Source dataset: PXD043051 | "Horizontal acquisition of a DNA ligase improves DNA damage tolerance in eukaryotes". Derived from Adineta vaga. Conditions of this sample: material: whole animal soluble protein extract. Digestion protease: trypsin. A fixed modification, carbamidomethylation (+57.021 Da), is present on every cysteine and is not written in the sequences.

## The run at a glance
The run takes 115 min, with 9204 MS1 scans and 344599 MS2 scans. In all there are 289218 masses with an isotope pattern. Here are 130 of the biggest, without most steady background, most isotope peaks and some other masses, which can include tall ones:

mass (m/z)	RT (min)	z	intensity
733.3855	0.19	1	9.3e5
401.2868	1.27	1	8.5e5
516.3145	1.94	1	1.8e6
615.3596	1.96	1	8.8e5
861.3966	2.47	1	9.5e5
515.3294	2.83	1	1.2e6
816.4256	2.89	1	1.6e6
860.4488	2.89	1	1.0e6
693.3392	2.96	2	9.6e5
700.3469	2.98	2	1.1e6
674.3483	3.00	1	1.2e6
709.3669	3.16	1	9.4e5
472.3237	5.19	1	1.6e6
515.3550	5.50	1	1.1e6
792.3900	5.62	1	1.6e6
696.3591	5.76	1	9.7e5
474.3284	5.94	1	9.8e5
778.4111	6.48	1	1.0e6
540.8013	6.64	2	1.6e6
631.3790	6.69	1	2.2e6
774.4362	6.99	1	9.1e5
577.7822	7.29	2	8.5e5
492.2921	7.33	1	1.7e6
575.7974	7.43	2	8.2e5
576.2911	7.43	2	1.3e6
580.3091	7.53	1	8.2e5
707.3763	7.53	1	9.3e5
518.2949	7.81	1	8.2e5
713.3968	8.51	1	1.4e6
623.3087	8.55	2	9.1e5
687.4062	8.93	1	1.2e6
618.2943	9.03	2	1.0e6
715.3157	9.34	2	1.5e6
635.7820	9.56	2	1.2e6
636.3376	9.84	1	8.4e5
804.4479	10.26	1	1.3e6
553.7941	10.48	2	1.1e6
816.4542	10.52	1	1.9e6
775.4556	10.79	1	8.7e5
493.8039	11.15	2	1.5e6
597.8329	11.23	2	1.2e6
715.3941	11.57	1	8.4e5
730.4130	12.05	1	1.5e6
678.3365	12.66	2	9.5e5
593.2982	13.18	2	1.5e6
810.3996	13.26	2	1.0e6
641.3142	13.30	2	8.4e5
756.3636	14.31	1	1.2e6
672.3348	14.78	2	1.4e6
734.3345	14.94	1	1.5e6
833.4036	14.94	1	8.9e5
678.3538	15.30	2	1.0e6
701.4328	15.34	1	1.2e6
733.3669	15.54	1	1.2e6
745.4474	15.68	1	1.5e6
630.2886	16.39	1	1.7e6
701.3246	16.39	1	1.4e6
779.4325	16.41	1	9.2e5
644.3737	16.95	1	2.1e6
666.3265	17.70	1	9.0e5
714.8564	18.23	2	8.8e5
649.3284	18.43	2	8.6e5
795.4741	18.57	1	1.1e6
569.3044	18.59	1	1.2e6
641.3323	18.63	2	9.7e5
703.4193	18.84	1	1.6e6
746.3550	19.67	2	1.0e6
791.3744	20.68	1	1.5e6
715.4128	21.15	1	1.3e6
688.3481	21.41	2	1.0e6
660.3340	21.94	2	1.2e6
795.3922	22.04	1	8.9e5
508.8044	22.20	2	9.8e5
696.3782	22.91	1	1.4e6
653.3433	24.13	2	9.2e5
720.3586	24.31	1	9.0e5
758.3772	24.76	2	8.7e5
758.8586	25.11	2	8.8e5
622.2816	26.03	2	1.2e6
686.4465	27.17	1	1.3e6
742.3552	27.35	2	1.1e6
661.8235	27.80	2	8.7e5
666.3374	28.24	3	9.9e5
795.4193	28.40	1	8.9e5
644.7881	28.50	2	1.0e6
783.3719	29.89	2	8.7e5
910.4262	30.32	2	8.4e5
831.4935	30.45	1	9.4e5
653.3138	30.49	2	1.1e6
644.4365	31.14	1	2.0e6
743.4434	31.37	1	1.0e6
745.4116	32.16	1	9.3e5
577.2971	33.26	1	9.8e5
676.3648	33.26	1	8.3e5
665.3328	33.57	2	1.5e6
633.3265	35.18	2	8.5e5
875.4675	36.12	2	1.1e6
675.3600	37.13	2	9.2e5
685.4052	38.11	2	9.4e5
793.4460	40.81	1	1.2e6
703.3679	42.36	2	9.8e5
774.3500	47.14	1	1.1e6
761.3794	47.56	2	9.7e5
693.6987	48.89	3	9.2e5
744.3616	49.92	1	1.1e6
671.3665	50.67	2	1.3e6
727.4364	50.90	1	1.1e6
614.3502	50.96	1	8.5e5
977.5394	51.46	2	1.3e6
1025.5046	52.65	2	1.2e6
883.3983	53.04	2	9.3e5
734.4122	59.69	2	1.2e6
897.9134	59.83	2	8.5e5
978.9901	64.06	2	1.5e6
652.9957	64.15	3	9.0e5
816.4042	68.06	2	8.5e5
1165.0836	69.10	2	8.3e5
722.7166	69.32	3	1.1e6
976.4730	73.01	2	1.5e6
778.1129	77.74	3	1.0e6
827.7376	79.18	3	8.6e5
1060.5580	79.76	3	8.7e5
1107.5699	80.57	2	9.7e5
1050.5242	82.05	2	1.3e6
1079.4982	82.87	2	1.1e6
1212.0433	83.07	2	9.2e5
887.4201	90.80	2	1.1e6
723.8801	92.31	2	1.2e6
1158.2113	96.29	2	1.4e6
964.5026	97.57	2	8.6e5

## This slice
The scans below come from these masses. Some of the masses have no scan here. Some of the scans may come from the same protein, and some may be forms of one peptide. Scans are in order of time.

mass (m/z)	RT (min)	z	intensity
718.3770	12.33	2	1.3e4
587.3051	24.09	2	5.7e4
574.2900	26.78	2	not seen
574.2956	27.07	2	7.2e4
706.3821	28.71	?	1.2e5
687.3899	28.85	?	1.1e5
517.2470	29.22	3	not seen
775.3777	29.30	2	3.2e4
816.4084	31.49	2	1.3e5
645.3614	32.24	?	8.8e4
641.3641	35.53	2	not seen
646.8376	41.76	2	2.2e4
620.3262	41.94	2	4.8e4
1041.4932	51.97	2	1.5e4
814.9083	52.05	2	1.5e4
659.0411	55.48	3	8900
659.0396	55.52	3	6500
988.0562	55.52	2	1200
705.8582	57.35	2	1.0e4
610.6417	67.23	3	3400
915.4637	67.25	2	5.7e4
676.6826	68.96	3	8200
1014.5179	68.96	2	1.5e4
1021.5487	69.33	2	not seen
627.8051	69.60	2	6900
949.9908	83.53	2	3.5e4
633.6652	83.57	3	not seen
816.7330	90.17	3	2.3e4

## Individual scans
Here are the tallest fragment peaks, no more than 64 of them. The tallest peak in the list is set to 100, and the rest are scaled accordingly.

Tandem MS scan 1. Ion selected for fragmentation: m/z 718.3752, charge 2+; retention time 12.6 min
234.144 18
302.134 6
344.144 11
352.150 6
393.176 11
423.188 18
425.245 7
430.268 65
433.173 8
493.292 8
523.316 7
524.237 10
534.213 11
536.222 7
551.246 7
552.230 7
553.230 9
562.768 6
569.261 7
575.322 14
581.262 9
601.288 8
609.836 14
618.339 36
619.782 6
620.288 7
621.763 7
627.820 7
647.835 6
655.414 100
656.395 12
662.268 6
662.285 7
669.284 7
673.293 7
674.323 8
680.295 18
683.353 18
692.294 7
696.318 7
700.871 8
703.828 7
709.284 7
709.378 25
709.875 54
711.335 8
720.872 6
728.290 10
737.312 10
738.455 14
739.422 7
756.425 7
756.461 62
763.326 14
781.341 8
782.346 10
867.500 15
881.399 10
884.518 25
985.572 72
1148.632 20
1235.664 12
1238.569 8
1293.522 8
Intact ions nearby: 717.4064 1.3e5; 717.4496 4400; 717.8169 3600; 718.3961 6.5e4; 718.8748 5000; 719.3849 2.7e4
Best candidate: AESYTQTPKPVSK - 99%
Protein: Dolichyl-diphosphooligosaccharide--protein glycosyltransferase subunit 1 (XAT740_LOCUS2126, A0A813RRC5, Adineta ricciae)
Peak assignments:
- 234.144: y2
- 430.268: y4
- 655.414: y6
- 756.461: y7
- 884.518: y8
- 985.572: y9
- 493.292: y9^2+
- 1148.632: y10
- 1235.664: y11
- 618.339: y11^2+
- 552.230: b5
- 680.295: b6
- 781.341: b7
- 738.455: y7-H2O
- 739.422: y7-NH3
- 867.500: y8-NH3
- 433.173: b4-H2O
- 534.213: b5-H2O
- 662.285: b6-H2O
- 763.326: b7-H2O
- 524.237: a5
- 709.378: precursor-H2O^2+
- 709.875: precursor-NH3^2+
- 352.150: internal SYT
- 393.176: internal YTQ

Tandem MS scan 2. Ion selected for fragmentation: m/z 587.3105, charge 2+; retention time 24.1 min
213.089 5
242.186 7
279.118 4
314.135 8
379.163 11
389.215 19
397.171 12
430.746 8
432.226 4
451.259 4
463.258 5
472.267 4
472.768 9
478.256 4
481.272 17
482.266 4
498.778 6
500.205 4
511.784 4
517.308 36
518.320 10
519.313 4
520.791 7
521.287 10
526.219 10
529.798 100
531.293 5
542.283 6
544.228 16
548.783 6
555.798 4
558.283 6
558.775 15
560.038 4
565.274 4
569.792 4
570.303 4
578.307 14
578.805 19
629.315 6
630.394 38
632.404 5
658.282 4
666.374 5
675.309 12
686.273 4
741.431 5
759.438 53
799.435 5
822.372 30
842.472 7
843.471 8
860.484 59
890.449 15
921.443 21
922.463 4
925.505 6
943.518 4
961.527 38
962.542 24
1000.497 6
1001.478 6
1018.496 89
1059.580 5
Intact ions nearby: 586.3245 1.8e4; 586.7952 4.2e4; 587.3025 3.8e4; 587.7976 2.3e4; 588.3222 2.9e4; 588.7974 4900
Best candidate: DPTTEIKVDR - 99%
Protein: VWFA domain-containing protein (EDS130_LOCUS432, A0A814G5F3, Adineta ricciae)
Peak assignments:
- 389.215: y3
- 517.308: y4
- 630.394: y5
- 759.438: y6
- 860.484: y7
- 430.746: y7^2+
- 961.527: y8
- 481.272: y8^2+
- 529.798: y9^2+
- 213.089: b2
- 314.135: b3
- 544.228: b5
- 741.431: y6-H2O
- 842.472: y7-H2O
- 943.518: y8-H2O
- 472.267: y8-H2O^2+
- 520.791: y9-H2O^2+
- 521.287: y9-NH3^2+
- 397.171: b4-H2O
- 526.219: b5-H2O
- 578.307: precursor-H2O^2+
- 578.805: precursor-NH3^2+
- 242.186: internal IK
- 542.283: internal PTTEI
Further peaks fit a co-eluting peptide: GPPVFNEQER (2+), giving y5 675.309, y6 822.372, y7 921.443, y8 1018.496

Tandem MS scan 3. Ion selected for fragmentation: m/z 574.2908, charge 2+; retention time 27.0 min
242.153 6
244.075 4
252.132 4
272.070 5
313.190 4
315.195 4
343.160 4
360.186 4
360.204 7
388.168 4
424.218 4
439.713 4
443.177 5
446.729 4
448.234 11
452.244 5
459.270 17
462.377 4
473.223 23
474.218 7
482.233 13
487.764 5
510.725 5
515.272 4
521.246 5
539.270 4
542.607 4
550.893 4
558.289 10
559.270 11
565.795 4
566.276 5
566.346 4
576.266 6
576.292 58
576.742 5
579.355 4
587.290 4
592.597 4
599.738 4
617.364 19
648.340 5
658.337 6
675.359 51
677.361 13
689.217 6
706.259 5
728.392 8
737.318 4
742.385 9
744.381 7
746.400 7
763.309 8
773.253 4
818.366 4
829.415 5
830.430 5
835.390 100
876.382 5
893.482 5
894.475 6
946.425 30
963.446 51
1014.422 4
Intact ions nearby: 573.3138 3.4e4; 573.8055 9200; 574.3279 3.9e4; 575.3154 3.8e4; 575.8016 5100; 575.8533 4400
Best candidate: ALQCVQCLR - 99%
Protein: VWFA domain-containing protein (EDS130_LOCUS432, A0A814G5F3, Adineta ricciae)
Peak assignments:
- 448.234: y3
- 576.292: y4
- 675.359: y5
- 835.390: y6
- 963.446: y7
- 482.233: y7^2+
- 313.190: b3
- 473.223: b4
- 559.270: y4-NH3
- 658.337: y5-NH3
- 818.366: y6-NH3
- 946.425: y7-NH3
- 388.168: internal QCV

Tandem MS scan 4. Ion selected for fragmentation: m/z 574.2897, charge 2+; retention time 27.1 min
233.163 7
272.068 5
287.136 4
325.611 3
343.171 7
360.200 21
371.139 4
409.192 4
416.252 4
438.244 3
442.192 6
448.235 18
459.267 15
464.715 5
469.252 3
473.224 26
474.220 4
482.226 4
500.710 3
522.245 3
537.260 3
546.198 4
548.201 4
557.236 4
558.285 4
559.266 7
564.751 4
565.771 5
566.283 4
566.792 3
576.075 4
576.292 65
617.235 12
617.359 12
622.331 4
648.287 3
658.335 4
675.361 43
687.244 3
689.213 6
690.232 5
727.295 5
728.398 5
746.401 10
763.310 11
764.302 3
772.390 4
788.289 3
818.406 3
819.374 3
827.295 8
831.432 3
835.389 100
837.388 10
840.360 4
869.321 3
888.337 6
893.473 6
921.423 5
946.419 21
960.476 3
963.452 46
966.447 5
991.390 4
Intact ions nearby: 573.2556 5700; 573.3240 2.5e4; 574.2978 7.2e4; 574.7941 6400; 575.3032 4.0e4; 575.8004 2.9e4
The same precursor as scan 3 and at about the same time. Recurring here: that scan's b4, y3, y4, y5, y6, y7 and y7^2+.
Best candidate: ALQCVQCLR - 99%
Protein: VWFA domain-containing protein (EDS130_LOCUS432, A0A814G5F3, Adineta ricciae)
Peak assignments:
- 448.235: y3
- 576.292: y4
- 675.361: y5
- 835.389: y6
- 963.452: y7
- 482.226: y7^2+
- 473.224: b4
- 558.285: y4-H2O
- 559.266: y4-NH3
- 658.335: y5-NH3
- 946.419: y7-NH3
- 565.771: precursor-NH3^2+

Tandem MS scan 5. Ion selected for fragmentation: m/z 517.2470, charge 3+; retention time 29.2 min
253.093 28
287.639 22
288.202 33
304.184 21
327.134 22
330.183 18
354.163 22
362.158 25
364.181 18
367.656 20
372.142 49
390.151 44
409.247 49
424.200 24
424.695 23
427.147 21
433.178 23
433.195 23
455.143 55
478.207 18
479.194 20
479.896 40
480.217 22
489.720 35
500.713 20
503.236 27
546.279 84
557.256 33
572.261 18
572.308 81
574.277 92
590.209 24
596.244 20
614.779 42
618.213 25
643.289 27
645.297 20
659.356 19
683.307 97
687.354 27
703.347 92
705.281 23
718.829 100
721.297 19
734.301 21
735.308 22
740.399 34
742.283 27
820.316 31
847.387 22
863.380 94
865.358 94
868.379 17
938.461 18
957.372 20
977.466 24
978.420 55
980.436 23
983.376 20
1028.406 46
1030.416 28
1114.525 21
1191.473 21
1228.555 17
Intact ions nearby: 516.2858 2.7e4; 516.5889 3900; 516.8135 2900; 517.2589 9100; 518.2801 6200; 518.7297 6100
Best candidate: IAHDHICMYYVK - 99%
Protein: VWFA domain-containing protein (EDS130_LOCUS432, A0A814G5F3, Adineta ricciae)
Peak assignments:
- 409.247: y3
- 572.308: y4
- 703.347: y5
- 863.380: y6
- 557.256: y8^2+
- 1228.555: y9
- 614.779: y9^2+
- 683.307: y10^2+
- 718.829: y11^2+
- 574.277: b5
- 287.639: b5^2+
- 687.354: b6
- 847.387: b7
- 424.200: b7^2+
- 978.420: b8
- 489.720: b8^2+
- 480.217: y7-NH3^2+
- 546.279: a5
- 253.093: internal HD
- 327.134: internal YY
- 390.151: internal HDH
- 455.143: internal CMY
- 503.236: internal HDHI

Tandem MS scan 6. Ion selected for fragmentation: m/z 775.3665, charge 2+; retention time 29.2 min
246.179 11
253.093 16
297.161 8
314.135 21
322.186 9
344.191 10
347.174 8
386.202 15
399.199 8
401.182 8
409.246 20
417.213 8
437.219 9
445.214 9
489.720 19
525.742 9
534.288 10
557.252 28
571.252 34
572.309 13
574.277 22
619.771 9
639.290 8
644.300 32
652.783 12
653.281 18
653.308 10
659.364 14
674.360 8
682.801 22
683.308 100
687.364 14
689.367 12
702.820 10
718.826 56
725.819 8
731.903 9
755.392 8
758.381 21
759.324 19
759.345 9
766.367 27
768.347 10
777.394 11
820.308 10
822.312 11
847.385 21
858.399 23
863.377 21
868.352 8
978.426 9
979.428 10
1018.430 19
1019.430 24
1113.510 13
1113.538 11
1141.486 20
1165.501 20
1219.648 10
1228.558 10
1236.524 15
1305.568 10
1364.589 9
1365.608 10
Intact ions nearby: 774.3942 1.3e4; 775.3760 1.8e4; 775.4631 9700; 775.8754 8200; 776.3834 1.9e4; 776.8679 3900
Same neutral mass as scan 5, at another charge and at about the same time. Recurring here: scan 5's b8, b8^2+, y3, y4, y6, y9, y10^2+ and y11^2+.
Best candidate: IAHDHICMYYVK - 99%
Protein: VWFA domain-containing protein (EDS130_LOCUS432, A0A814G5F3, Adineta ricciae)
Peak assignments:
- 246.179: y2
- 409.246: y3
- 572.309: y4
- 863.377: y6
- 1113.510: y8
- 1228.558: y9
- 1365.608: y10
- 683.308: y10^2+
- 718.826: y11^2+
- 322.186: b3
- 437.219: b4
- 574.277: b5
- 687.364: b6
- 847.385: b7
- 978.426: b8
- 489.720: b8^2+
- 1141.486: b9
- 571.252: b9^2+
- 652.783: b10^2+
- 659.364: a6
- 766.367: precursor-H2O^2+
- 253.093: internal HD
- 653.281: b10^2+ isotope
- 979.428: b8 isotope

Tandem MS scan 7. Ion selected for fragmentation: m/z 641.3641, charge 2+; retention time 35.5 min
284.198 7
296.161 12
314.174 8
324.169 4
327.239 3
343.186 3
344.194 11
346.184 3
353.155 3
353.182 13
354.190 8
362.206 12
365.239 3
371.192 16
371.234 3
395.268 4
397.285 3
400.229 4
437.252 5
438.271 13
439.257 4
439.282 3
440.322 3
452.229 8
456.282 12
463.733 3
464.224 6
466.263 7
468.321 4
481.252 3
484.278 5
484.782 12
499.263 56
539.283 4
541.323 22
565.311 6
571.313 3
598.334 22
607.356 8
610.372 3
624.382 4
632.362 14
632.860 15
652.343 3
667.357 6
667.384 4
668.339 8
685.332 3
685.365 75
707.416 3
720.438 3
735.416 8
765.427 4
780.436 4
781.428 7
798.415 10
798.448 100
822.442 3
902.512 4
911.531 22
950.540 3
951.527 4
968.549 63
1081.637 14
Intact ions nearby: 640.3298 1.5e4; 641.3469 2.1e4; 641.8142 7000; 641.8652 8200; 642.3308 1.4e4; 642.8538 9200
Best candidate: EALGILSVHQSK - 99%
Protein: VWFA domain-containing protein (EDS130_LOCUS432, A0A814G5F3, Adineta ricciae)
Peak assignments:
- 362.206: y3
- 499.263: y4
- 598.334: y5
- 685.365: y6
- 343.186: y6^2+
- 798.448: y7
- 911.531: y8
- 968.549: y9
- 484.782: y9^2+
- 1081.637: y10
- 541.323: y10^2+
- 314.174: b3
- 371.192: b4
- 484.278: b5
- 344.194: y3-H2O
- 481.252: y4-H2O
- 667.357: y6-H2O
- 668.339: y6-NH3
- 780.436: y7-H2O
- 781.428: y7-NH3
- 950.540: y9-H2O
- 951.527: y9-NH3
- 296.161: b3-H2O
- 353.182: b4-H2O
- 466.263: b5-H2O
- 902.512: b9-H2O
- 456.282: a5
- 632.362: precursor-H2O^2+
- 284.198: internal LGI
- 324.169: internal SVH
- 353.155: internal HQS
- 397.285: internal LGIL
- 437.252: internal LSVH
- 452.229: internal SVHQ
- 632.860: precursor-H2O^2+ isotope

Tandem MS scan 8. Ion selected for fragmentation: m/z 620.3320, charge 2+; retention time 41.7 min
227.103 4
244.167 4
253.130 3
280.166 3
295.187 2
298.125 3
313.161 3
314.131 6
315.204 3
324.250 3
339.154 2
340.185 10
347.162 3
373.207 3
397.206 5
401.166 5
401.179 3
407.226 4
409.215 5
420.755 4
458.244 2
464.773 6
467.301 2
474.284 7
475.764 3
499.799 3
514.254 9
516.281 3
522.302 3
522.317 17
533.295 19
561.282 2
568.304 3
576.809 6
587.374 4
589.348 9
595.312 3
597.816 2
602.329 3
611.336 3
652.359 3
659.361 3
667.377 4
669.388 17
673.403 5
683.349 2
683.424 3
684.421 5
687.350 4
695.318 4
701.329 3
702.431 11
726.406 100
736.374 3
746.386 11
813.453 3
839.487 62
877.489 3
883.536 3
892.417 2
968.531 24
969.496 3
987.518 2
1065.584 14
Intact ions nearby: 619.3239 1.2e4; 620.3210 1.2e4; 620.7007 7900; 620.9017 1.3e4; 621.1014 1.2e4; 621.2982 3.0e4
Best candidate: SSPELGFLRPH - 99%
Protein: VWFA domain-containing protein (EDS130_LOCUS432, A0A814G5F3, Adineta ricciae)
Peak assignments:
- 253.130: y2
- 522.317: y4
- 669.388: y5
- 726.406: y6
- 839.487: y7
- 968.531: y8
- 1065.584: y9
- 533.295: y9^2+
- 576.809: y10^2+
- 401.166: b4
- 514.254: b5
- 987.518: b9
- 652.359: y5-NH3
- 475.764: y8-H2O^2+
- 568.304: y10-NH3^2+
- 227.103: internal PE
- 340.185: internal PEL
- 397.206: internal PELG
- 474.284: internal GFLR

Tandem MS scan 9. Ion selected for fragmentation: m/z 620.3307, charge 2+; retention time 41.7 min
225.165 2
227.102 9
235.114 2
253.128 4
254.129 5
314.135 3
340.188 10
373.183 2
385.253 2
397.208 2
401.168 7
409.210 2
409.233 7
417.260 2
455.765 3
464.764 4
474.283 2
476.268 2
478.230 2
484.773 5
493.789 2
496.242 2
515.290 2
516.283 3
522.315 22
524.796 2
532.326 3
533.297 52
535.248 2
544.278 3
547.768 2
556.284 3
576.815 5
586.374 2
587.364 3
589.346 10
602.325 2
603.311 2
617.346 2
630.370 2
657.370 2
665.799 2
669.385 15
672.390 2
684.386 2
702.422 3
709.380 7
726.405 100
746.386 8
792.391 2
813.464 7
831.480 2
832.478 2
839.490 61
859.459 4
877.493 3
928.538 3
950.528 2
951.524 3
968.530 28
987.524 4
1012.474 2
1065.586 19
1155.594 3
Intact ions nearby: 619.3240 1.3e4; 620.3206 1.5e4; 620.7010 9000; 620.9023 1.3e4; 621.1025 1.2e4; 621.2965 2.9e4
Same precursor as scan 8 and at about the same time. Shared peaks include that scan's y4, y5, y6, y7, y8, y9, y9^2+ and y10^2+.
Best candidate: SSPELGFLRPH - 99%
Protein: VWFA domain-containing protein (EDS130_LOCUS432, A0A814G5F3, Adineta ricciae)
Peak assignments:
- 253.128: y2
- 409.233: y3
- 522.315: y4
- 669.385: y5
- 726.405: y6
- 839.490: y7
- 968.530: y8
- 484.773: y8^2+
- 1065.586: y9
- 533.297: y9^2+
- 576.815: y10^2+
- 401.168: b4
- 987.524: b9
- 709.380: y6-NH3
- 950.528: y8-H2O
- 496.242: b5-H2O
- 227.102: internal PE
- 314.135: internal SPE
- 340.188: internal PEL
- 397.208: internal PELG
- 417.260: internal FLR
- 474.283: internal GFLR
- 544.278: internal PELGF

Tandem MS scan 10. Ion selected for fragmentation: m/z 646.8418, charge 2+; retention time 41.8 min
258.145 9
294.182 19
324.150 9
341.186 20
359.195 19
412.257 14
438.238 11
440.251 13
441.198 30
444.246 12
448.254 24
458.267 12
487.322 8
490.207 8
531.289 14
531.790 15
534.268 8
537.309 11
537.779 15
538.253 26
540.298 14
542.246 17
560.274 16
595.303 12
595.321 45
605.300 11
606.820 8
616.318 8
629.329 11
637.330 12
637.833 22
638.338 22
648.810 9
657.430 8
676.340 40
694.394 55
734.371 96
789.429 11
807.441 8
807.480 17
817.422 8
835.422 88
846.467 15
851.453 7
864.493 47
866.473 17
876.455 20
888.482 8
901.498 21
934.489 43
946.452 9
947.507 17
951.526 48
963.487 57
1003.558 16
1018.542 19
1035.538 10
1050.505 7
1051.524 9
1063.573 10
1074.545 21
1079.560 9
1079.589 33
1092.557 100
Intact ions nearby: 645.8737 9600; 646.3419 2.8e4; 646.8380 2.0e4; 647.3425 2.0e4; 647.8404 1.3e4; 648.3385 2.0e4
Best candidate: TVGTVTPVEDFK - 99%
Protein: VWFA domain-containing protein (EDS130_LOCUS432, A0A814G5F3, Adineta ricciae)
Peak assignments:
- 294.182: y2
- 538.253: y4
- 637.330: y5
- 734.371: y6
- 835.422: y7
- 934.489: y8
- 1035.538: y9
- 1092.557: y10
- 258.145: b3
- 359.195: b4
- 458.267: b5
- 817.422: y7-H2O
- 1074.545: y10-H2O
- 537.779: y10-H2O^2+
- 341.186: b4-H2O
- 440.251: b5-H2O
- 866.473: b9-H2O
- 637.833: precursor-H2O^2+
- 638.338: precursor-NH3^2+
- 441.198: internal PVED

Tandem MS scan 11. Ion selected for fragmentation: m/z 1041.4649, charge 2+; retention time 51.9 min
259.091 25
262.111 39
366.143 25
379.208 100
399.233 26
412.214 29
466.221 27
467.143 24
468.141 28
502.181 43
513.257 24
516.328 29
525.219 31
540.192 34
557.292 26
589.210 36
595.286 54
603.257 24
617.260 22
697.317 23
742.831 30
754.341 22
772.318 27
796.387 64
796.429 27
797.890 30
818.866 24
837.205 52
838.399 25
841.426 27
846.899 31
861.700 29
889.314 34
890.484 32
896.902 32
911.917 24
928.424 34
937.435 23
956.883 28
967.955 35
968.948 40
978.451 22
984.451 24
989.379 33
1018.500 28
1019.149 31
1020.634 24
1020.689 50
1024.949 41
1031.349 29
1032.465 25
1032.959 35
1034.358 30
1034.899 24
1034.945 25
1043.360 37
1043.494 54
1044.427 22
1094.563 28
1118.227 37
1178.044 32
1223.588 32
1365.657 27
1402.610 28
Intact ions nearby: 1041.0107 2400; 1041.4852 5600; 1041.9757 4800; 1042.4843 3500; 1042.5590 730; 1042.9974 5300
Best candidate: DEQDEEIEKEELTDGFR - 70% / none of these - 30%
Protein: VWFA domain-containing protein (EDS130_LOCUS432, A0A814G5F3, Adineta ricciae), if the peptide is right
Peak assignments:
- 379.208: y3
- 595.286: y5
- 1094.563: y9
- 1223.588: y10
- 797.890: y13^2+
- 846.899: y14-NH3^2+
- 1032.465: precursor-H2O^2+
- 1032.959: precursor-NH3^2+

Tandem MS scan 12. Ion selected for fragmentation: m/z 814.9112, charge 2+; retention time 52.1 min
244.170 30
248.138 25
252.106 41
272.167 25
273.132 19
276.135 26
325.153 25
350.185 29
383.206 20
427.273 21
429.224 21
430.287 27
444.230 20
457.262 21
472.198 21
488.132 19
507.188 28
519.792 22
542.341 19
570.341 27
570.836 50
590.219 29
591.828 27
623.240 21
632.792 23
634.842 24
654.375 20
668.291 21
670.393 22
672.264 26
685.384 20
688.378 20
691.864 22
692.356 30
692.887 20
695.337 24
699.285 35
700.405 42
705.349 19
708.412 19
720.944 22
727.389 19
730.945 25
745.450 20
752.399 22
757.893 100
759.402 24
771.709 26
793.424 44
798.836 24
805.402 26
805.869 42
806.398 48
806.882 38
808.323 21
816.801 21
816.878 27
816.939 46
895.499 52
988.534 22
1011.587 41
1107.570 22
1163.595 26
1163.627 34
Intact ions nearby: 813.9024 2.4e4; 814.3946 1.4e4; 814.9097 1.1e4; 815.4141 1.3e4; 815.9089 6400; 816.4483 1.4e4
Best candidate: EMNDQVELELRPR - 90%
Protein: Dolichyl-diphosphooligosaccharide--protein glycosyltransferase subunit 1 (XAT740_LOCUS2126, A0A813RRC5, Adineta ricciae)
Peak assignments:
- 272.167: y2
- 670.393: y5
- 1011.587: y8
- 570.341: y9^2+
- 895.499: y7-NH3
- 699.285: b6-H2O
- 806.398: precursor-NH3^2+

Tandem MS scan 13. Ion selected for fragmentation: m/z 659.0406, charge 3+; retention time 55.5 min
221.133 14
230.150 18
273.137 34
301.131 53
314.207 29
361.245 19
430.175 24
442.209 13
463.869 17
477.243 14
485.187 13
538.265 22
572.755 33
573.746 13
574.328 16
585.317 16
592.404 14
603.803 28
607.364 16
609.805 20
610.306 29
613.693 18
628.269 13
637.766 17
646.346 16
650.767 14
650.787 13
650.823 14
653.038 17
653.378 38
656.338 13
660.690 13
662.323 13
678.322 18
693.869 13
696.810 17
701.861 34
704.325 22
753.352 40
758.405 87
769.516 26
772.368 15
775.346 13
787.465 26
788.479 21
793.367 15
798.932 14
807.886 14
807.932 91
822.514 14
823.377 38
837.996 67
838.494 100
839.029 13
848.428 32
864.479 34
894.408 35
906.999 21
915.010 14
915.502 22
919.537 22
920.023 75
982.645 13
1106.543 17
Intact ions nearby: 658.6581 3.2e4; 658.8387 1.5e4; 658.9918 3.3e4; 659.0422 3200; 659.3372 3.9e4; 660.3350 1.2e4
Best candidate: HYTYLDTVGRPVIVITK - 99%
Protein: Dolichyl-diphosphooligosaccharide--protein glycosyltransferase subunit 1 (XAT740_LOCUS2126, A0A813RRC5, Adineta ricciae)
Peak assignments:
- 361.245: y3
- 769.516: y7
- 982.645: y9
- 787.465: y14^2+
- 837.996: y15^2+
- 919.537: y16^2+
- 301.131: b2
- 678.322: b5
- 894.408: b7
- 603.803: b10^2+
- 701.861: b12^2+
- 758.405: b13^2+
- 807.932: b14^2+
- 864.479: b15^2+
- 915.010: b16^2+
- 230.150: y2-H2O
- 775.346: b6-H2O
- 798.932: b14-H2O^2+
- 273.137: a2
- 653.038: precursor-H2O^3+
- 314.207: internal VIT
- 653.378: precursor-H2O^3+ isotope
- 838.494: y15^2+ isotope

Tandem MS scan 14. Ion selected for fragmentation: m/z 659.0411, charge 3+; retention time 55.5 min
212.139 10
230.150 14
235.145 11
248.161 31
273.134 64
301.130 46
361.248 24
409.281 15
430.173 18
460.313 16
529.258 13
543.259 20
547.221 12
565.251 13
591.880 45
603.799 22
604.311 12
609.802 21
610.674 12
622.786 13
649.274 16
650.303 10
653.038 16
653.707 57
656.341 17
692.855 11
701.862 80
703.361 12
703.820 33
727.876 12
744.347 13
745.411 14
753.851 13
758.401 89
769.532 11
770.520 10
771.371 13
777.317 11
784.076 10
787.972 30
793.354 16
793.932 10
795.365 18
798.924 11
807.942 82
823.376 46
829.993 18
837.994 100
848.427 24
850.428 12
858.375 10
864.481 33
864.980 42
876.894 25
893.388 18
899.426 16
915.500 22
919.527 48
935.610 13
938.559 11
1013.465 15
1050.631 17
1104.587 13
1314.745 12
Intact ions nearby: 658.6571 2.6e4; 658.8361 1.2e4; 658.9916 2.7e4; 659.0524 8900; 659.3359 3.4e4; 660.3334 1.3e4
The same precursor as scan 13 and at about the same time. Recurring here: that scan's b10^2+, b12^2+, b13^2+, b14^2+, b15^2+, y3, y15^2+ and y16^2+.
Best candidate: HYTYLDTVGRPVIVITK - 99%
Protein: Dolichyl-diphosphooligosaccharide--protein glycosyltransferase subunit 1 (XAT740_LOCUS2126, A0A813RRC5, Adineta ricciae)
Peak assignments:
- 248.161: y2
- 361.248: y3
- 460.313: y4
- 591.880: y11^2+
- 837.994: y15^2+
- 919.527: y16^2+
- 301.130: b2
- 793.354: b6
- 603.799: b10^2+
- 701.862: b12^2+
- 758.401: b13^2+
- 807.942: b14^2+
- 864.481: b15^2+
- 230.150: y2-H2O
- 692.855: b12-H2O^2+
- 798.924: b14-H2O^2+
- 273.134: a2
- 653.038: precursor-H2O^3+
- 409.281: internal PVIV
- 864.980: b15^2+ isotope

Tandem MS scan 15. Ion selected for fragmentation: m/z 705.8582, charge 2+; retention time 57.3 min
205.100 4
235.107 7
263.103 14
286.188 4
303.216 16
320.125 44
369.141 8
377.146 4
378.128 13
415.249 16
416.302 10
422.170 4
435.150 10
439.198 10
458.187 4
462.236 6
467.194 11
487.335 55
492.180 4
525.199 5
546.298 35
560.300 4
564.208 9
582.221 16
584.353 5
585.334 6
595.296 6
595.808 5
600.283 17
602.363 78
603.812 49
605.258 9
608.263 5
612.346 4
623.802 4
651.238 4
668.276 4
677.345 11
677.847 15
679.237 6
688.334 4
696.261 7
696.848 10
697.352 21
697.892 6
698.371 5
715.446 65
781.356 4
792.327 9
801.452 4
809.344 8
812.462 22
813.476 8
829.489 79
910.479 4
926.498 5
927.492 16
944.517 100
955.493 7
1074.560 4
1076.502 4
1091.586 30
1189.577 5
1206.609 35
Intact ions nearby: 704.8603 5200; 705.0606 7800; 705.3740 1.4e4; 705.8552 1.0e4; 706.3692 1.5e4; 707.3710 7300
Best candidate: GFDFDNLDAIKR - 99%
Protein: VWFA domain-containing protein (EDS130_LOCUS432, A0A814G5F3, Adineta ricciae)
Peak assignments:
- 303.216: y2
- 416.302: y3
- 487.335: y4
- 602.363: y5
- 715.446: y6
- 829.489: y7
- 415.249: y7^2+
- 944.517: y8
- 1091.586: y9
- 546.298: y9^2+
- 1206.609: y10
- 603.812: y10^2+
- 677.345: y11^2+
- 205.100: b2
- 320.125: b3
- 467.194: b4
- 582.221: b5
- 696.261: b6
- 809.344: b7
- 286.188: y2-NH3
- 584.353: y5-H2O
- 585.334: y5-NH3
- 812.462: y7-NH3
- 926.498: y8-H2O
- 927.492: y8-NH3
- 1074.560: y9-NH3
- 1189.577: y10-NH3
- 595.296: y10-NH3^2+
- 564.208: b5-H2O
- 679.237: b6-NH3
- 792.327: b7-NH3
- 439.198: a4
- 781.356: a7
- 696.848: precursor-H2O^2+
- 697.352: precursor-NH3^2+
- 235.107: internal FD-CO
- 263.103: internal FD
- 377.146: internal FDN
- 378.128: internal DFD
- 458.187: internal DNLD
- 525.199: internal FDFD
- 677.847: y11^2+ isotope

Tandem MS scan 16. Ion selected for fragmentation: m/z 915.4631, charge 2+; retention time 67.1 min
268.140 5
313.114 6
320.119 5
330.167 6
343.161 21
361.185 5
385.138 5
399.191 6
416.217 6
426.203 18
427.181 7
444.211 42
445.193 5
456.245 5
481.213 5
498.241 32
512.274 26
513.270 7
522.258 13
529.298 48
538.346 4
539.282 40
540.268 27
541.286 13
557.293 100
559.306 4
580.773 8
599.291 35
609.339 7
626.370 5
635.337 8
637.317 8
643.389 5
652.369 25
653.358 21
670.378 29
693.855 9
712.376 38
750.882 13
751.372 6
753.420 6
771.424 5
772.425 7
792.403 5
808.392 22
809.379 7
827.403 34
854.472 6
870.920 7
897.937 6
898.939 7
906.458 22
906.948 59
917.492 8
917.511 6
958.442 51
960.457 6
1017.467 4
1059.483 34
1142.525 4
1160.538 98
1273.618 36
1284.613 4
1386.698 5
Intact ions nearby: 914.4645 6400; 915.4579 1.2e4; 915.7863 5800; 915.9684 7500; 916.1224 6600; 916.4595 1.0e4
Best candidate: TIDNLITTMDLTHADR - 99%
Protein: VWFA domain-containing protein (EDS130_LOCUS432, A0A814G5F3, Adineta ricciae)
Peak assignments:
- 361.185: y3
- 498.241: y4
- 599.291: y5
- 712.376: y6
- 827.403: y7
- 958.442: y8
- 1059.483: y9
- 1160.538: y10
- 580.773: y10^2+
- 1273.618: y11
- 637.317: y11^2+
- 1386.698: y12
- 693.855: y12^2+
- 750.882: y13^2+
- 808.392: y14^2+
- 330.167: b3
- 444.211: b4
- 557.293: b5
- 670.378: b6
- 771.424: b7
- 481.213: y4-NH3
- 809.379: y7-H2O
- 1142.525: y10-H2O
- 426.203: b4-H2O
- 427.181: b4-NH3
- 539.282: b5-H2O
- 540.268: b5-NH3
- 652.369: b6-H2O
- 653.358: b6-NH3
- 753.420: b7-H2O
- 854.472: b8-H2O
- 416.217: a4
- 529.298: a5
- 906.458: precursor-H2O^2+
- 906.948: precursor-NH3^2+
- 343.161: internal IDN
- 456.245: internal IDNL

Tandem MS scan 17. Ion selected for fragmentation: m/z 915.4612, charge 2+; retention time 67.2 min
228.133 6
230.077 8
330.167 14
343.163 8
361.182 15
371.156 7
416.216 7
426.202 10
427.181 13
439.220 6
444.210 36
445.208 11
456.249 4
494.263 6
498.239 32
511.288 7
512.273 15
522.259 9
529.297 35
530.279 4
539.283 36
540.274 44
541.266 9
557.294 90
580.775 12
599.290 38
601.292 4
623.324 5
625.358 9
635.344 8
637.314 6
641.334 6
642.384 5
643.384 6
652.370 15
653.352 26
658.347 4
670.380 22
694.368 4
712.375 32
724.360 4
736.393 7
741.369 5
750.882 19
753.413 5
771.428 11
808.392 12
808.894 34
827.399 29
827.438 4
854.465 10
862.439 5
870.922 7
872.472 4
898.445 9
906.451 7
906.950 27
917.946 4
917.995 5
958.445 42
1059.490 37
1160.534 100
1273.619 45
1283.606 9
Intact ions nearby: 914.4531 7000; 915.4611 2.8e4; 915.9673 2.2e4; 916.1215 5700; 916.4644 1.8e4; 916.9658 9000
Same precursor as scan 16 and at about the same time. Shared peaks include that scan's y8, y9, y10, y10^2+, y11, y11^2+, y13^2+ and y14^2+.
Best candidate: TIDNLITTMDLTHADR - 99%
Protein: VWFA domain-containing protein (EDS130_LOCUS432, A0A814G5F3, Adineta ricciae)
Peak assignments:
- 361.182: y3
- 498.239: y4
- 599.290: y5
- 712.375: y6
- 827.399: y7
- 958.445: y8
- 1059.490: y9
- 1160.534: y10
- 580.775: y10^2+
- 1273.619: y11
- 637.314: y11^2+
- 750.882: y13^2+
- 808.392: y14^2+
- 330.167: b3
- 444.210: b4
- 557.294: b5
- 670.380: b6
- 771.428: b7
- 872.472: b8
- 694.368: y6-H2O
- 426.202: b4-H2O
- 427.181: b4-NH3
- 539.283: b5-H2O
- 540.274: b5-NH3
- 652.370: b6-H2O
- 653.352: b6-NH3
- 753.413: b7-H2O
- 854.465: b8-H2O
- 416.216: a4
- 529.297: a5
- 642.384: a6
- 906.451: precursor-H2O^2+
- 906.950: precursor-NH3^2+
- 228.133: internal NL
- 230.077: internal DN
- 343.163: internal IDN
- 456.249: internal IDNL

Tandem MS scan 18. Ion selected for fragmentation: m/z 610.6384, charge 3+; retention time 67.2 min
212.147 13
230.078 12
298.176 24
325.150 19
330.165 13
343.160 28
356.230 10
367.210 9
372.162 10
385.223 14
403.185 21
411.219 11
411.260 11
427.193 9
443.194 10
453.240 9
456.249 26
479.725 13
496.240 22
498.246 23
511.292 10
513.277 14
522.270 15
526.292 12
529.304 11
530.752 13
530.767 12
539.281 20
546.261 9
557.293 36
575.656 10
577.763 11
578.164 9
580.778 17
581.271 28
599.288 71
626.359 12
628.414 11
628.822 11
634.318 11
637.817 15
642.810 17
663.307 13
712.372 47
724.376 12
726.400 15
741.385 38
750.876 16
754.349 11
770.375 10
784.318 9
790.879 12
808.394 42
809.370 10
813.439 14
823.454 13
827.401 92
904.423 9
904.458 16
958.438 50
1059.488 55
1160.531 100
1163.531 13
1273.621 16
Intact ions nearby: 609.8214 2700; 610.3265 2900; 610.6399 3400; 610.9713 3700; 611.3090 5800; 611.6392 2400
Same neutral mass as scan 17, at another charge and at about the same time. The peaks in common include scan 17's y7, y8, y9, y10, y10^2+, y11, y13^2+ and y14^2+.
Best candidate: TIDNLITTMDLTHADR - 99%
Protein: VWFA domain-containing protein (EDS130_LOCUS432, A0A814G5F3, Adineta ricciae)
Peak assignments:
- 498.246: y4
- 599.288: y5
- 712.372: y6
- 827.401: y7
- 958.438: y8
- 479.725: y8^2+
- 1059.488: y9
- 1160.531: y10
- 580.778: y10^2+
- 1273.621: y11
- 750.876: y13^2+
- 808.394: y14^2+
- 330.165: b3
- 557.293: b5
- 581.271: y5-H2O
- 539.281: b5-H2O
- 230.078: internal DN
- 343.160: internal IDN

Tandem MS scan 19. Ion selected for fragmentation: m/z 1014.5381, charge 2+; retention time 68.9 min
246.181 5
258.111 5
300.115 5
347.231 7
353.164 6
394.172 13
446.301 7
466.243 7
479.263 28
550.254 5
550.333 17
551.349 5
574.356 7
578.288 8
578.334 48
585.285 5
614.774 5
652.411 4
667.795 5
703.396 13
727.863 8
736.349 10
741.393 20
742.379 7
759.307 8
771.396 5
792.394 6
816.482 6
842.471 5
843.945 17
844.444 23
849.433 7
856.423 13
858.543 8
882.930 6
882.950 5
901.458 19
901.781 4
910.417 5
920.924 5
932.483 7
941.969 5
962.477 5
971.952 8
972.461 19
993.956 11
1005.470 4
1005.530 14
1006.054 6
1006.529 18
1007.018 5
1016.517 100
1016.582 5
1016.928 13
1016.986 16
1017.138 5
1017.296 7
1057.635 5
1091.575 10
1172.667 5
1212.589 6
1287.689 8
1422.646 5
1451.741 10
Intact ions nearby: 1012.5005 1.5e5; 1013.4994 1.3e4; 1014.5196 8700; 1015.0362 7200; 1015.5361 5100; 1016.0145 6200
Best candidate: LIDHVYDDQLLEQVTVK - 99%
Protein: Dolichyl-diphosphooligosaccharide--protein glycosyltransferase subunit 1 (XAT740_LOCUS2126, A0A813RRC5, Adineta ricciae)
Peak assignments:
- 246.181: y2
- 347.231: y3
- 446.301: y4
- 574.356: y5
- 703.396: y6
- 816.482: y7
- 1057.635: y9
- 1172.667: y10
- 1287.689: y11
- 843.945: y14^2+
- 901.458: y15^2+
- 479.263: b4
- 578.334: b5
- 741.393: b6
- 856.423: b7
- 550.254: b9^2+
- 1212.589: b10
- 727.863: b12^2+
- 882.950: b15-H2O^2+
- 932.483: b16-H2O^2+
- 550.333: a5
- 1005.530: precursor-H2O^2+
- 844.444: y14^2+ isotope

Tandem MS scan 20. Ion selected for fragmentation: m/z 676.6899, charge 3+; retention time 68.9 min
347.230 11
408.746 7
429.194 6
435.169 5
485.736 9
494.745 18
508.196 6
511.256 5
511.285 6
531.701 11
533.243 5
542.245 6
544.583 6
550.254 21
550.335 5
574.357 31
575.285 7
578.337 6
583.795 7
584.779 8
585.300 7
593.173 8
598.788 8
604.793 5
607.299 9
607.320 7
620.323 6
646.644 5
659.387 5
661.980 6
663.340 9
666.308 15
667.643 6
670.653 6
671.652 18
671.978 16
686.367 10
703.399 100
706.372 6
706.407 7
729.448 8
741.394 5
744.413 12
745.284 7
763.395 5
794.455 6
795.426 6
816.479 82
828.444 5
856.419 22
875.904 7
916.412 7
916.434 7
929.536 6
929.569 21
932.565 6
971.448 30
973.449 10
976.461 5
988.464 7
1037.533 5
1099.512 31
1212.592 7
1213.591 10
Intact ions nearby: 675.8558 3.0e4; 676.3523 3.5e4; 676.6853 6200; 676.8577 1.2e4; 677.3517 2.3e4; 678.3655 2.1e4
Same neutral mass as scan 19, in a different charge state and at about the same time. Shared peaks include that scan's b6, b7, b9^2+, b10, y3, y5, y6 and y7.
Best candidate: LIDHVYDDQLLEQVTVK - 99%
Protein: Dolichyl-diphosphooligosaccharide--protein glycosyltransferase subunit 1 (XAT740_LOCUS2126, A0A813RRC5, Adineta ricciae)
Peak assignments:
- 347.230: y3
- 574.357: y5
- 703.399: y6
- 816.479: y7
- 408.746: y7^2+
- 929.569: y8
- 578.337: b5
- 741.394: b6
- 856.419: b7
- 971.448: b8
- 1099.512: b9
- 550.254: b9^2+
- 1212.592: b10
- 663.340: b11^2+
- 686.367: y6-NH3
- 550.335: a5
- 1213.591: b10 isotope

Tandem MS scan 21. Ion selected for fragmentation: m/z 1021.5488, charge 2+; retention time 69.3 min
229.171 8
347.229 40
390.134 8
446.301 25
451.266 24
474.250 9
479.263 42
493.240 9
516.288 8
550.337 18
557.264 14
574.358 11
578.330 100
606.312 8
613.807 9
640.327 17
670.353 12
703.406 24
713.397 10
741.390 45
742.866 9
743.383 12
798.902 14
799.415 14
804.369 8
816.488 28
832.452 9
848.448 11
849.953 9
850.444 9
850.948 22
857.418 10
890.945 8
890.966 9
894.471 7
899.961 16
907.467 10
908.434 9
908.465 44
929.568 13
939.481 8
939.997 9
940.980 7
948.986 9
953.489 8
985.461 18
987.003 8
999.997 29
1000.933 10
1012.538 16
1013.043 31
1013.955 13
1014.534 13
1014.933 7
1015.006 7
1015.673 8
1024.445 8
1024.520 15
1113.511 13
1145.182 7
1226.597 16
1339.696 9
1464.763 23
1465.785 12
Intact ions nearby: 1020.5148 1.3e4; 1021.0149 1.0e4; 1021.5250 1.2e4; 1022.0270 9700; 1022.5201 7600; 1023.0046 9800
Best candidate: not identified

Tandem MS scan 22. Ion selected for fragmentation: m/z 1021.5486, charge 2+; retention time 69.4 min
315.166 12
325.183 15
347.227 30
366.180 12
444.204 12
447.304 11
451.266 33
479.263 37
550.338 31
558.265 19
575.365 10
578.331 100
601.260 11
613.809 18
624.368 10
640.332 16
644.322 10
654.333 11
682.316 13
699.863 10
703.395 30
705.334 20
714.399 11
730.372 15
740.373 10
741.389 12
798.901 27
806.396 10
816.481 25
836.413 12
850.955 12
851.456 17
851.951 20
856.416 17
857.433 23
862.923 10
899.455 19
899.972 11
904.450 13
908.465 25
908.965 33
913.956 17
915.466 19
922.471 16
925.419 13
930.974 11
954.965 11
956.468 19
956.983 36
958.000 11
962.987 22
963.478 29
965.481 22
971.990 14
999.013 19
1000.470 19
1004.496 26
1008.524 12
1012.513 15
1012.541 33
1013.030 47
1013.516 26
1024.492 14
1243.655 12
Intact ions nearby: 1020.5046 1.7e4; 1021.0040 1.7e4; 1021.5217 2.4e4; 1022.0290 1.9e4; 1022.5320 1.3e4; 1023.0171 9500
Best candidate: none found

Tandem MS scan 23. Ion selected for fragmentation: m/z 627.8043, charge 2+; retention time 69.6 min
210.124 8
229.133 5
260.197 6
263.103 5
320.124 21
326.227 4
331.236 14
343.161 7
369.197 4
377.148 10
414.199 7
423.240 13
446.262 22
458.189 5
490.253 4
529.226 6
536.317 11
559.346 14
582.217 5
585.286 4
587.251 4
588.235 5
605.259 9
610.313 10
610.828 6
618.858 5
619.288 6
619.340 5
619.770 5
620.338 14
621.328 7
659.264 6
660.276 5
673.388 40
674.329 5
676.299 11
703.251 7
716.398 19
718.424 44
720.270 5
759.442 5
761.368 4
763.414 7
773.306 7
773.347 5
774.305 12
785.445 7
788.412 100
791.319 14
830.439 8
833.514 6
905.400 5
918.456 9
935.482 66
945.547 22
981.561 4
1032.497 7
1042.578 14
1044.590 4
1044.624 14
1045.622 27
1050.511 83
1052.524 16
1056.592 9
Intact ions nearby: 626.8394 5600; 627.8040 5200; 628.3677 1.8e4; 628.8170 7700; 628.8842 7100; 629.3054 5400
Against scan 15, the neutral mass is about 156.11 Da lighter. The peaks in common include that scan's b3 and b5. Shifted by that mass: that scan's y3 to 260.197 (y2 here), y4 to 331.236 (y3 here), y5 to 446.262 (y4 here), y6 to 559.346 (y5 here), y7 to 673.388 (y6 here).
Best candidate: GFDFDNLDAIK - 99%
Protein: VWFA domain-containing protein (EDS130_LOCUS432, A0A814G5F3, Adineta ricciae)
Peak assignments:
- 260.197: y2
- 331.236: y3
- 446.262: y4
- 559.346: y5
- 673.388: y6
- 788.412: y7
- 935.482: y8
- 1050.511: y9
- 320.124: b3
- 582.217: b5
- 918.456: y8-NH3
- 1032.497: y9-H2O
- 619.288: precursor-NH3^2+
- 263.103: internal FD
- 343.161: internal DNL
- 377.148: internal FDN
- 414.199: internal NLDA
- 458.189: internal DNLD

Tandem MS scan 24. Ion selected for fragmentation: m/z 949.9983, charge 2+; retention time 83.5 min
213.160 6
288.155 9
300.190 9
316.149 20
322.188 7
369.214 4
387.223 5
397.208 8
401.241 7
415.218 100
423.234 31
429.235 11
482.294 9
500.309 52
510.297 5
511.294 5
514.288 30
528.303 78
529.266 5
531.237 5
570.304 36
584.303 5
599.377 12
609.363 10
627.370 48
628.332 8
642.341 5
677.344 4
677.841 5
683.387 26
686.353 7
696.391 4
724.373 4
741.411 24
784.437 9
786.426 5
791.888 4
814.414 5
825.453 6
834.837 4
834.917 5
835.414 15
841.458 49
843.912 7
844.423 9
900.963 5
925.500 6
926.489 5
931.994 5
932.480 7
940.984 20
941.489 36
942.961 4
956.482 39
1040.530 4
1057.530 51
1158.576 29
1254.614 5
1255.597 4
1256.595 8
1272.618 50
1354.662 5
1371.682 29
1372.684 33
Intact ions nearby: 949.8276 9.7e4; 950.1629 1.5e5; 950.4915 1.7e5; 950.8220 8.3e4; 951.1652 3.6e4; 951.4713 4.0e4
Best candidate: VISDIVNTTEGSLFTFR - 99%
Protein: VWFA domain-containing protein (EDS130_LOCUS432, A0A814G5F3, Adineta ricciae)
Peak assignments:
- 322.188: y2
- 423.234: y3
- 570.304: y4
- 683.387: y5
- 956.482: y8
- 1057.530: y9
- 529.266: y9^2+
- 1158.576: y10
- 1272.618: y11
- 1371.682: y12
- 686.353: y12^2+
- 843.912: y15^2+
- 213.160: b2
- 300.190: b3
- 415.218: b4
- 528.303: b5
- 627.370: b6
- 741.411: b7
- 1254.614: y11-H2O
- 1255.597: y11-NH3
- 1354.662: y12-NH3
- 677.344: y12-H2O^2+
- 677.841: y12-NH3^2+
- 791.888: y14-NH3^2+
- 834.917: y15-H2O^2+
- 835.414: y15-NH3^2+
- 397.208: b4-H2O
- 510.297: b5-H2O
- 609.363: b6-H2O
- 925.500: b9-H2O
- 926.489: b9-NH3
- 387.223: a4
- 500.309: a5
- 599.377: a6
- 940.984: precursor-H2O^2+
- 941.489: precursor-NH3^2+
- 316.149: internal ISD
- 429.235: internal ISDI
- 1372.684: y12 isotope

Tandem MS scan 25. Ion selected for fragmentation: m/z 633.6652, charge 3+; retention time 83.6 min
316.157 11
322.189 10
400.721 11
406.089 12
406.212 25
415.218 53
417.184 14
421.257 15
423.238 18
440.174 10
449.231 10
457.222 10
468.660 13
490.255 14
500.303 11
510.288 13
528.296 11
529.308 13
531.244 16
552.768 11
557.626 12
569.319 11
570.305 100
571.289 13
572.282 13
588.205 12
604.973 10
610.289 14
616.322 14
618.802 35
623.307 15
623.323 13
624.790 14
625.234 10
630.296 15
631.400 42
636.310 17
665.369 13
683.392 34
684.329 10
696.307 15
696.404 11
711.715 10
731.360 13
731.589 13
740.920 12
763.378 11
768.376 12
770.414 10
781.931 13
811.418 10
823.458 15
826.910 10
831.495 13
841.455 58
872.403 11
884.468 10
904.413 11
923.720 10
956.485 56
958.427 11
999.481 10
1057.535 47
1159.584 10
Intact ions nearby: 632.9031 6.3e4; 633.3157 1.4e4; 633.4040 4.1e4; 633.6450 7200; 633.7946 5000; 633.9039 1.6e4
Same neutral mass as scan 24, in a different charge state and at about the same time. Recurring here: scan 24's b4, b5, y2, y3, y4, y5, y8 and y9.
Best candidate: VISDIVNTTEGSLFTFR - 99%
Protein: VWFA domain-containing protein (EDS130_LOCUS432, A0A814G5F3, Adineta ricciae)
Peak assignments:
- 322.189: y2
- 423.238: y3
- 570.305: y4
- 683.392: y5
- 770.414: y6
- 956.485: y8
- 1057.535: y9
- 415.218: b4
- 528.296: b5
- 406.212: y3-NH3
- 665.369: y5-H2O
- 571.289: y10-NH3^2+
- 510.288: b5-H2O

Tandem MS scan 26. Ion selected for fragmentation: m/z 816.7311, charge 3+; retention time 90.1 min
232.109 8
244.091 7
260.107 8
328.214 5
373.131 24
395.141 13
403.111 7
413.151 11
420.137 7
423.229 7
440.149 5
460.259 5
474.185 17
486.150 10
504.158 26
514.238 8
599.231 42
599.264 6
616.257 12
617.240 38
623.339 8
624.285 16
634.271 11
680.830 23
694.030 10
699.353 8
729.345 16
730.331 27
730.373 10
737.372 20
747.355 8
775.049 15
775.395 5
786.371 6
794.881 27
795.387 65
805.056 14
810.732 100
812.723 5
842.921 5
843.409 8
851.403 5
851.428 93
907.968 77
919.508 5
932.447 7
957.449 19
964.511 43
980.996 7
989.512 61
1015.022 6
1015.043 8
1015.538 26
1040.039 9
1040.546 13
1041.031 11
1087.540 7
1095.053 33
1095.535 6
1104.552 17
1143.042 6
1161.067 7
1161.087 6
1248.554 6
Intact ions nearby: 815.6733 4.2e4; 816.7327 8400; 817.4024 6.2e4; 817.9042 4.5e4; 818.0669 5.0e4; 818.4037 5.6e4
Best candidate: none found

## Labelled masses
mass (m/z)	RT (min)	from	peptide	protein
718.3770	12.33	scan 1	AESYTQTPKPVSK	Dolichyl-diphosphooligosaccharide--protein glycosyltransferase subunit 1 (A0A813RRC5)
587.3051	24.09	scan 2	DPTTEIKVDR	VWFA domain-containing protein (A0A814G5F3)
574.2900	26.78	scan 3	ALQCVQCLR	VWFA domain-containing protein (A0A814G5F3)
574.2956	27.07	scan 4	ALQCVQCLR	VWFA domain-containing protein (A0A814G5F3)
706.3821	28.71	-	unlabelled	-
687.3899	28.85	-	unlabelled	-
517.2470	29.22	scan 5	IAHDHICMYYVK	VWFA domain-containing protein (A0A814G5F3)
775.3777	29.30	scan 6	IAHDHICMYYVK	VWFA domain-containing protein (A0A814G5F3)
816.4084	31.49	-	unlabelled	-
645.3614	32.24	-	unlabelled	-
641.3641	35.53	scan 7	EALGILSVHQSK	VWFA domain-containing protein (A0A814G5F3)
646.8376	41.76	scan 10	TVGTVTPVEDFK	VWFA domain-containing protein (A0A814G5F3)
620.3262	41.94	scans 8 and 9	SSPELGFLRPH	VWFA domain-containing protein (A0A814G5F3)
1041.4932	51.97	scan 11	DEQDEEIEKEELTDGFR (uncertain)	VWFA domain-containing protein (A0A814G5F3), if the peptide is right
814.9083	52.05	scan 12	EMNDQVELELRPR	Dolichyl-diphosphooligosaccharide--protein glycosyltransferase subunit 1 (A0A813RRC5)
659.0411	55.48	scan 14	HYTYLDTVGRPVIVITK	Dolichyl-diphosphooligosaccharide--protein glycosyltransferase subunit 1 (A0A813RRC5)
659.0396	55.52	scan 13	HYTYLDTVGRPVIVITK	Dolichyl-diphosphooligosaccharide--protein glycosyltransferase subunit 1 (A0A813RRC5)
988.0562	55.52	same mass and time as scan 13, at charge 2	HYTYLDTVGRPVIVITK	Dolichyl-diphosphooligosaccharide--protein glycosyltransferase subunit 1 (A0A813RRC5)
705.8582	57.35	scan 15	GFDFDNLDAIKR	VWFA domain-containing protein (A0A814G5F3)
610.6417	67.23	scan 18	TIDNLITTMDLTHADR	VWFA domain-containing protein (A0A814G5F3)
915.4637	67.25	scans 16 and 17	TIDNLITTMDLTHADR	VWFA domain-containing protein (A0A814G5F3)
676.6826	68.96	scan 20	LIDHVYDDQLLEQVTVK	Dolichyl-diphosphooligosaccharide--protein glycosyltransferase subunit 1 (A0A813RRC5)
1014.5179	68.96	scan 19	LIDHVYDDQLLEQVTVK	Dolichyl-diphosphooligosaccharide--protein glycosyltransferase subunit 1 (A0A813RRC5)
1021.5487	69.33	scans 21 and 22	unlabelled	-
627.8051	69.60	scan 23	GFDFDNLDAIK	VWFA domain-containing protein (A0A814G5F3)
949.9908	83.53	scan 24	VISDIVNTTEGSLFTFR	VWFA domain-containing protein (A0A814G5F3)
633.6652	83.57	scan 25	VISDIVNTTEGSLFTFR	VWFA domain-containing protein (A0A814G5F3)
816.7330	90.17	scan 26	unlabelled	-

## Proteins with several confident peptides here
- Scans 1, 12, 13, 14, 19 and 20: 4 peptides of Dolichyl-diphosphooligosaccharide--protein glycosyltransferase subunit 1 (XAT740_LOCUS2126, A0A813RRC5, Adineta ricciae). These scans cover residues 974-986, 1099-1111, 1147-1163 and 1192-1208 of its 1402 residues.
- Scans 2, 3, 4, 5, 6, 7, 8, 9, 10, 15, 16, 17, 18, 23, 24 and 25: 10 peptides of VWFA domain-containing protein (EDS130_LOCUS432, A0A814G5F3, Adineta ricciae). These scans cover residues 230-258, 301-310, 417-439, 448-459, 469-484, 608-619 and 656-664 of its 756 residues. Scan 11 may belong here too.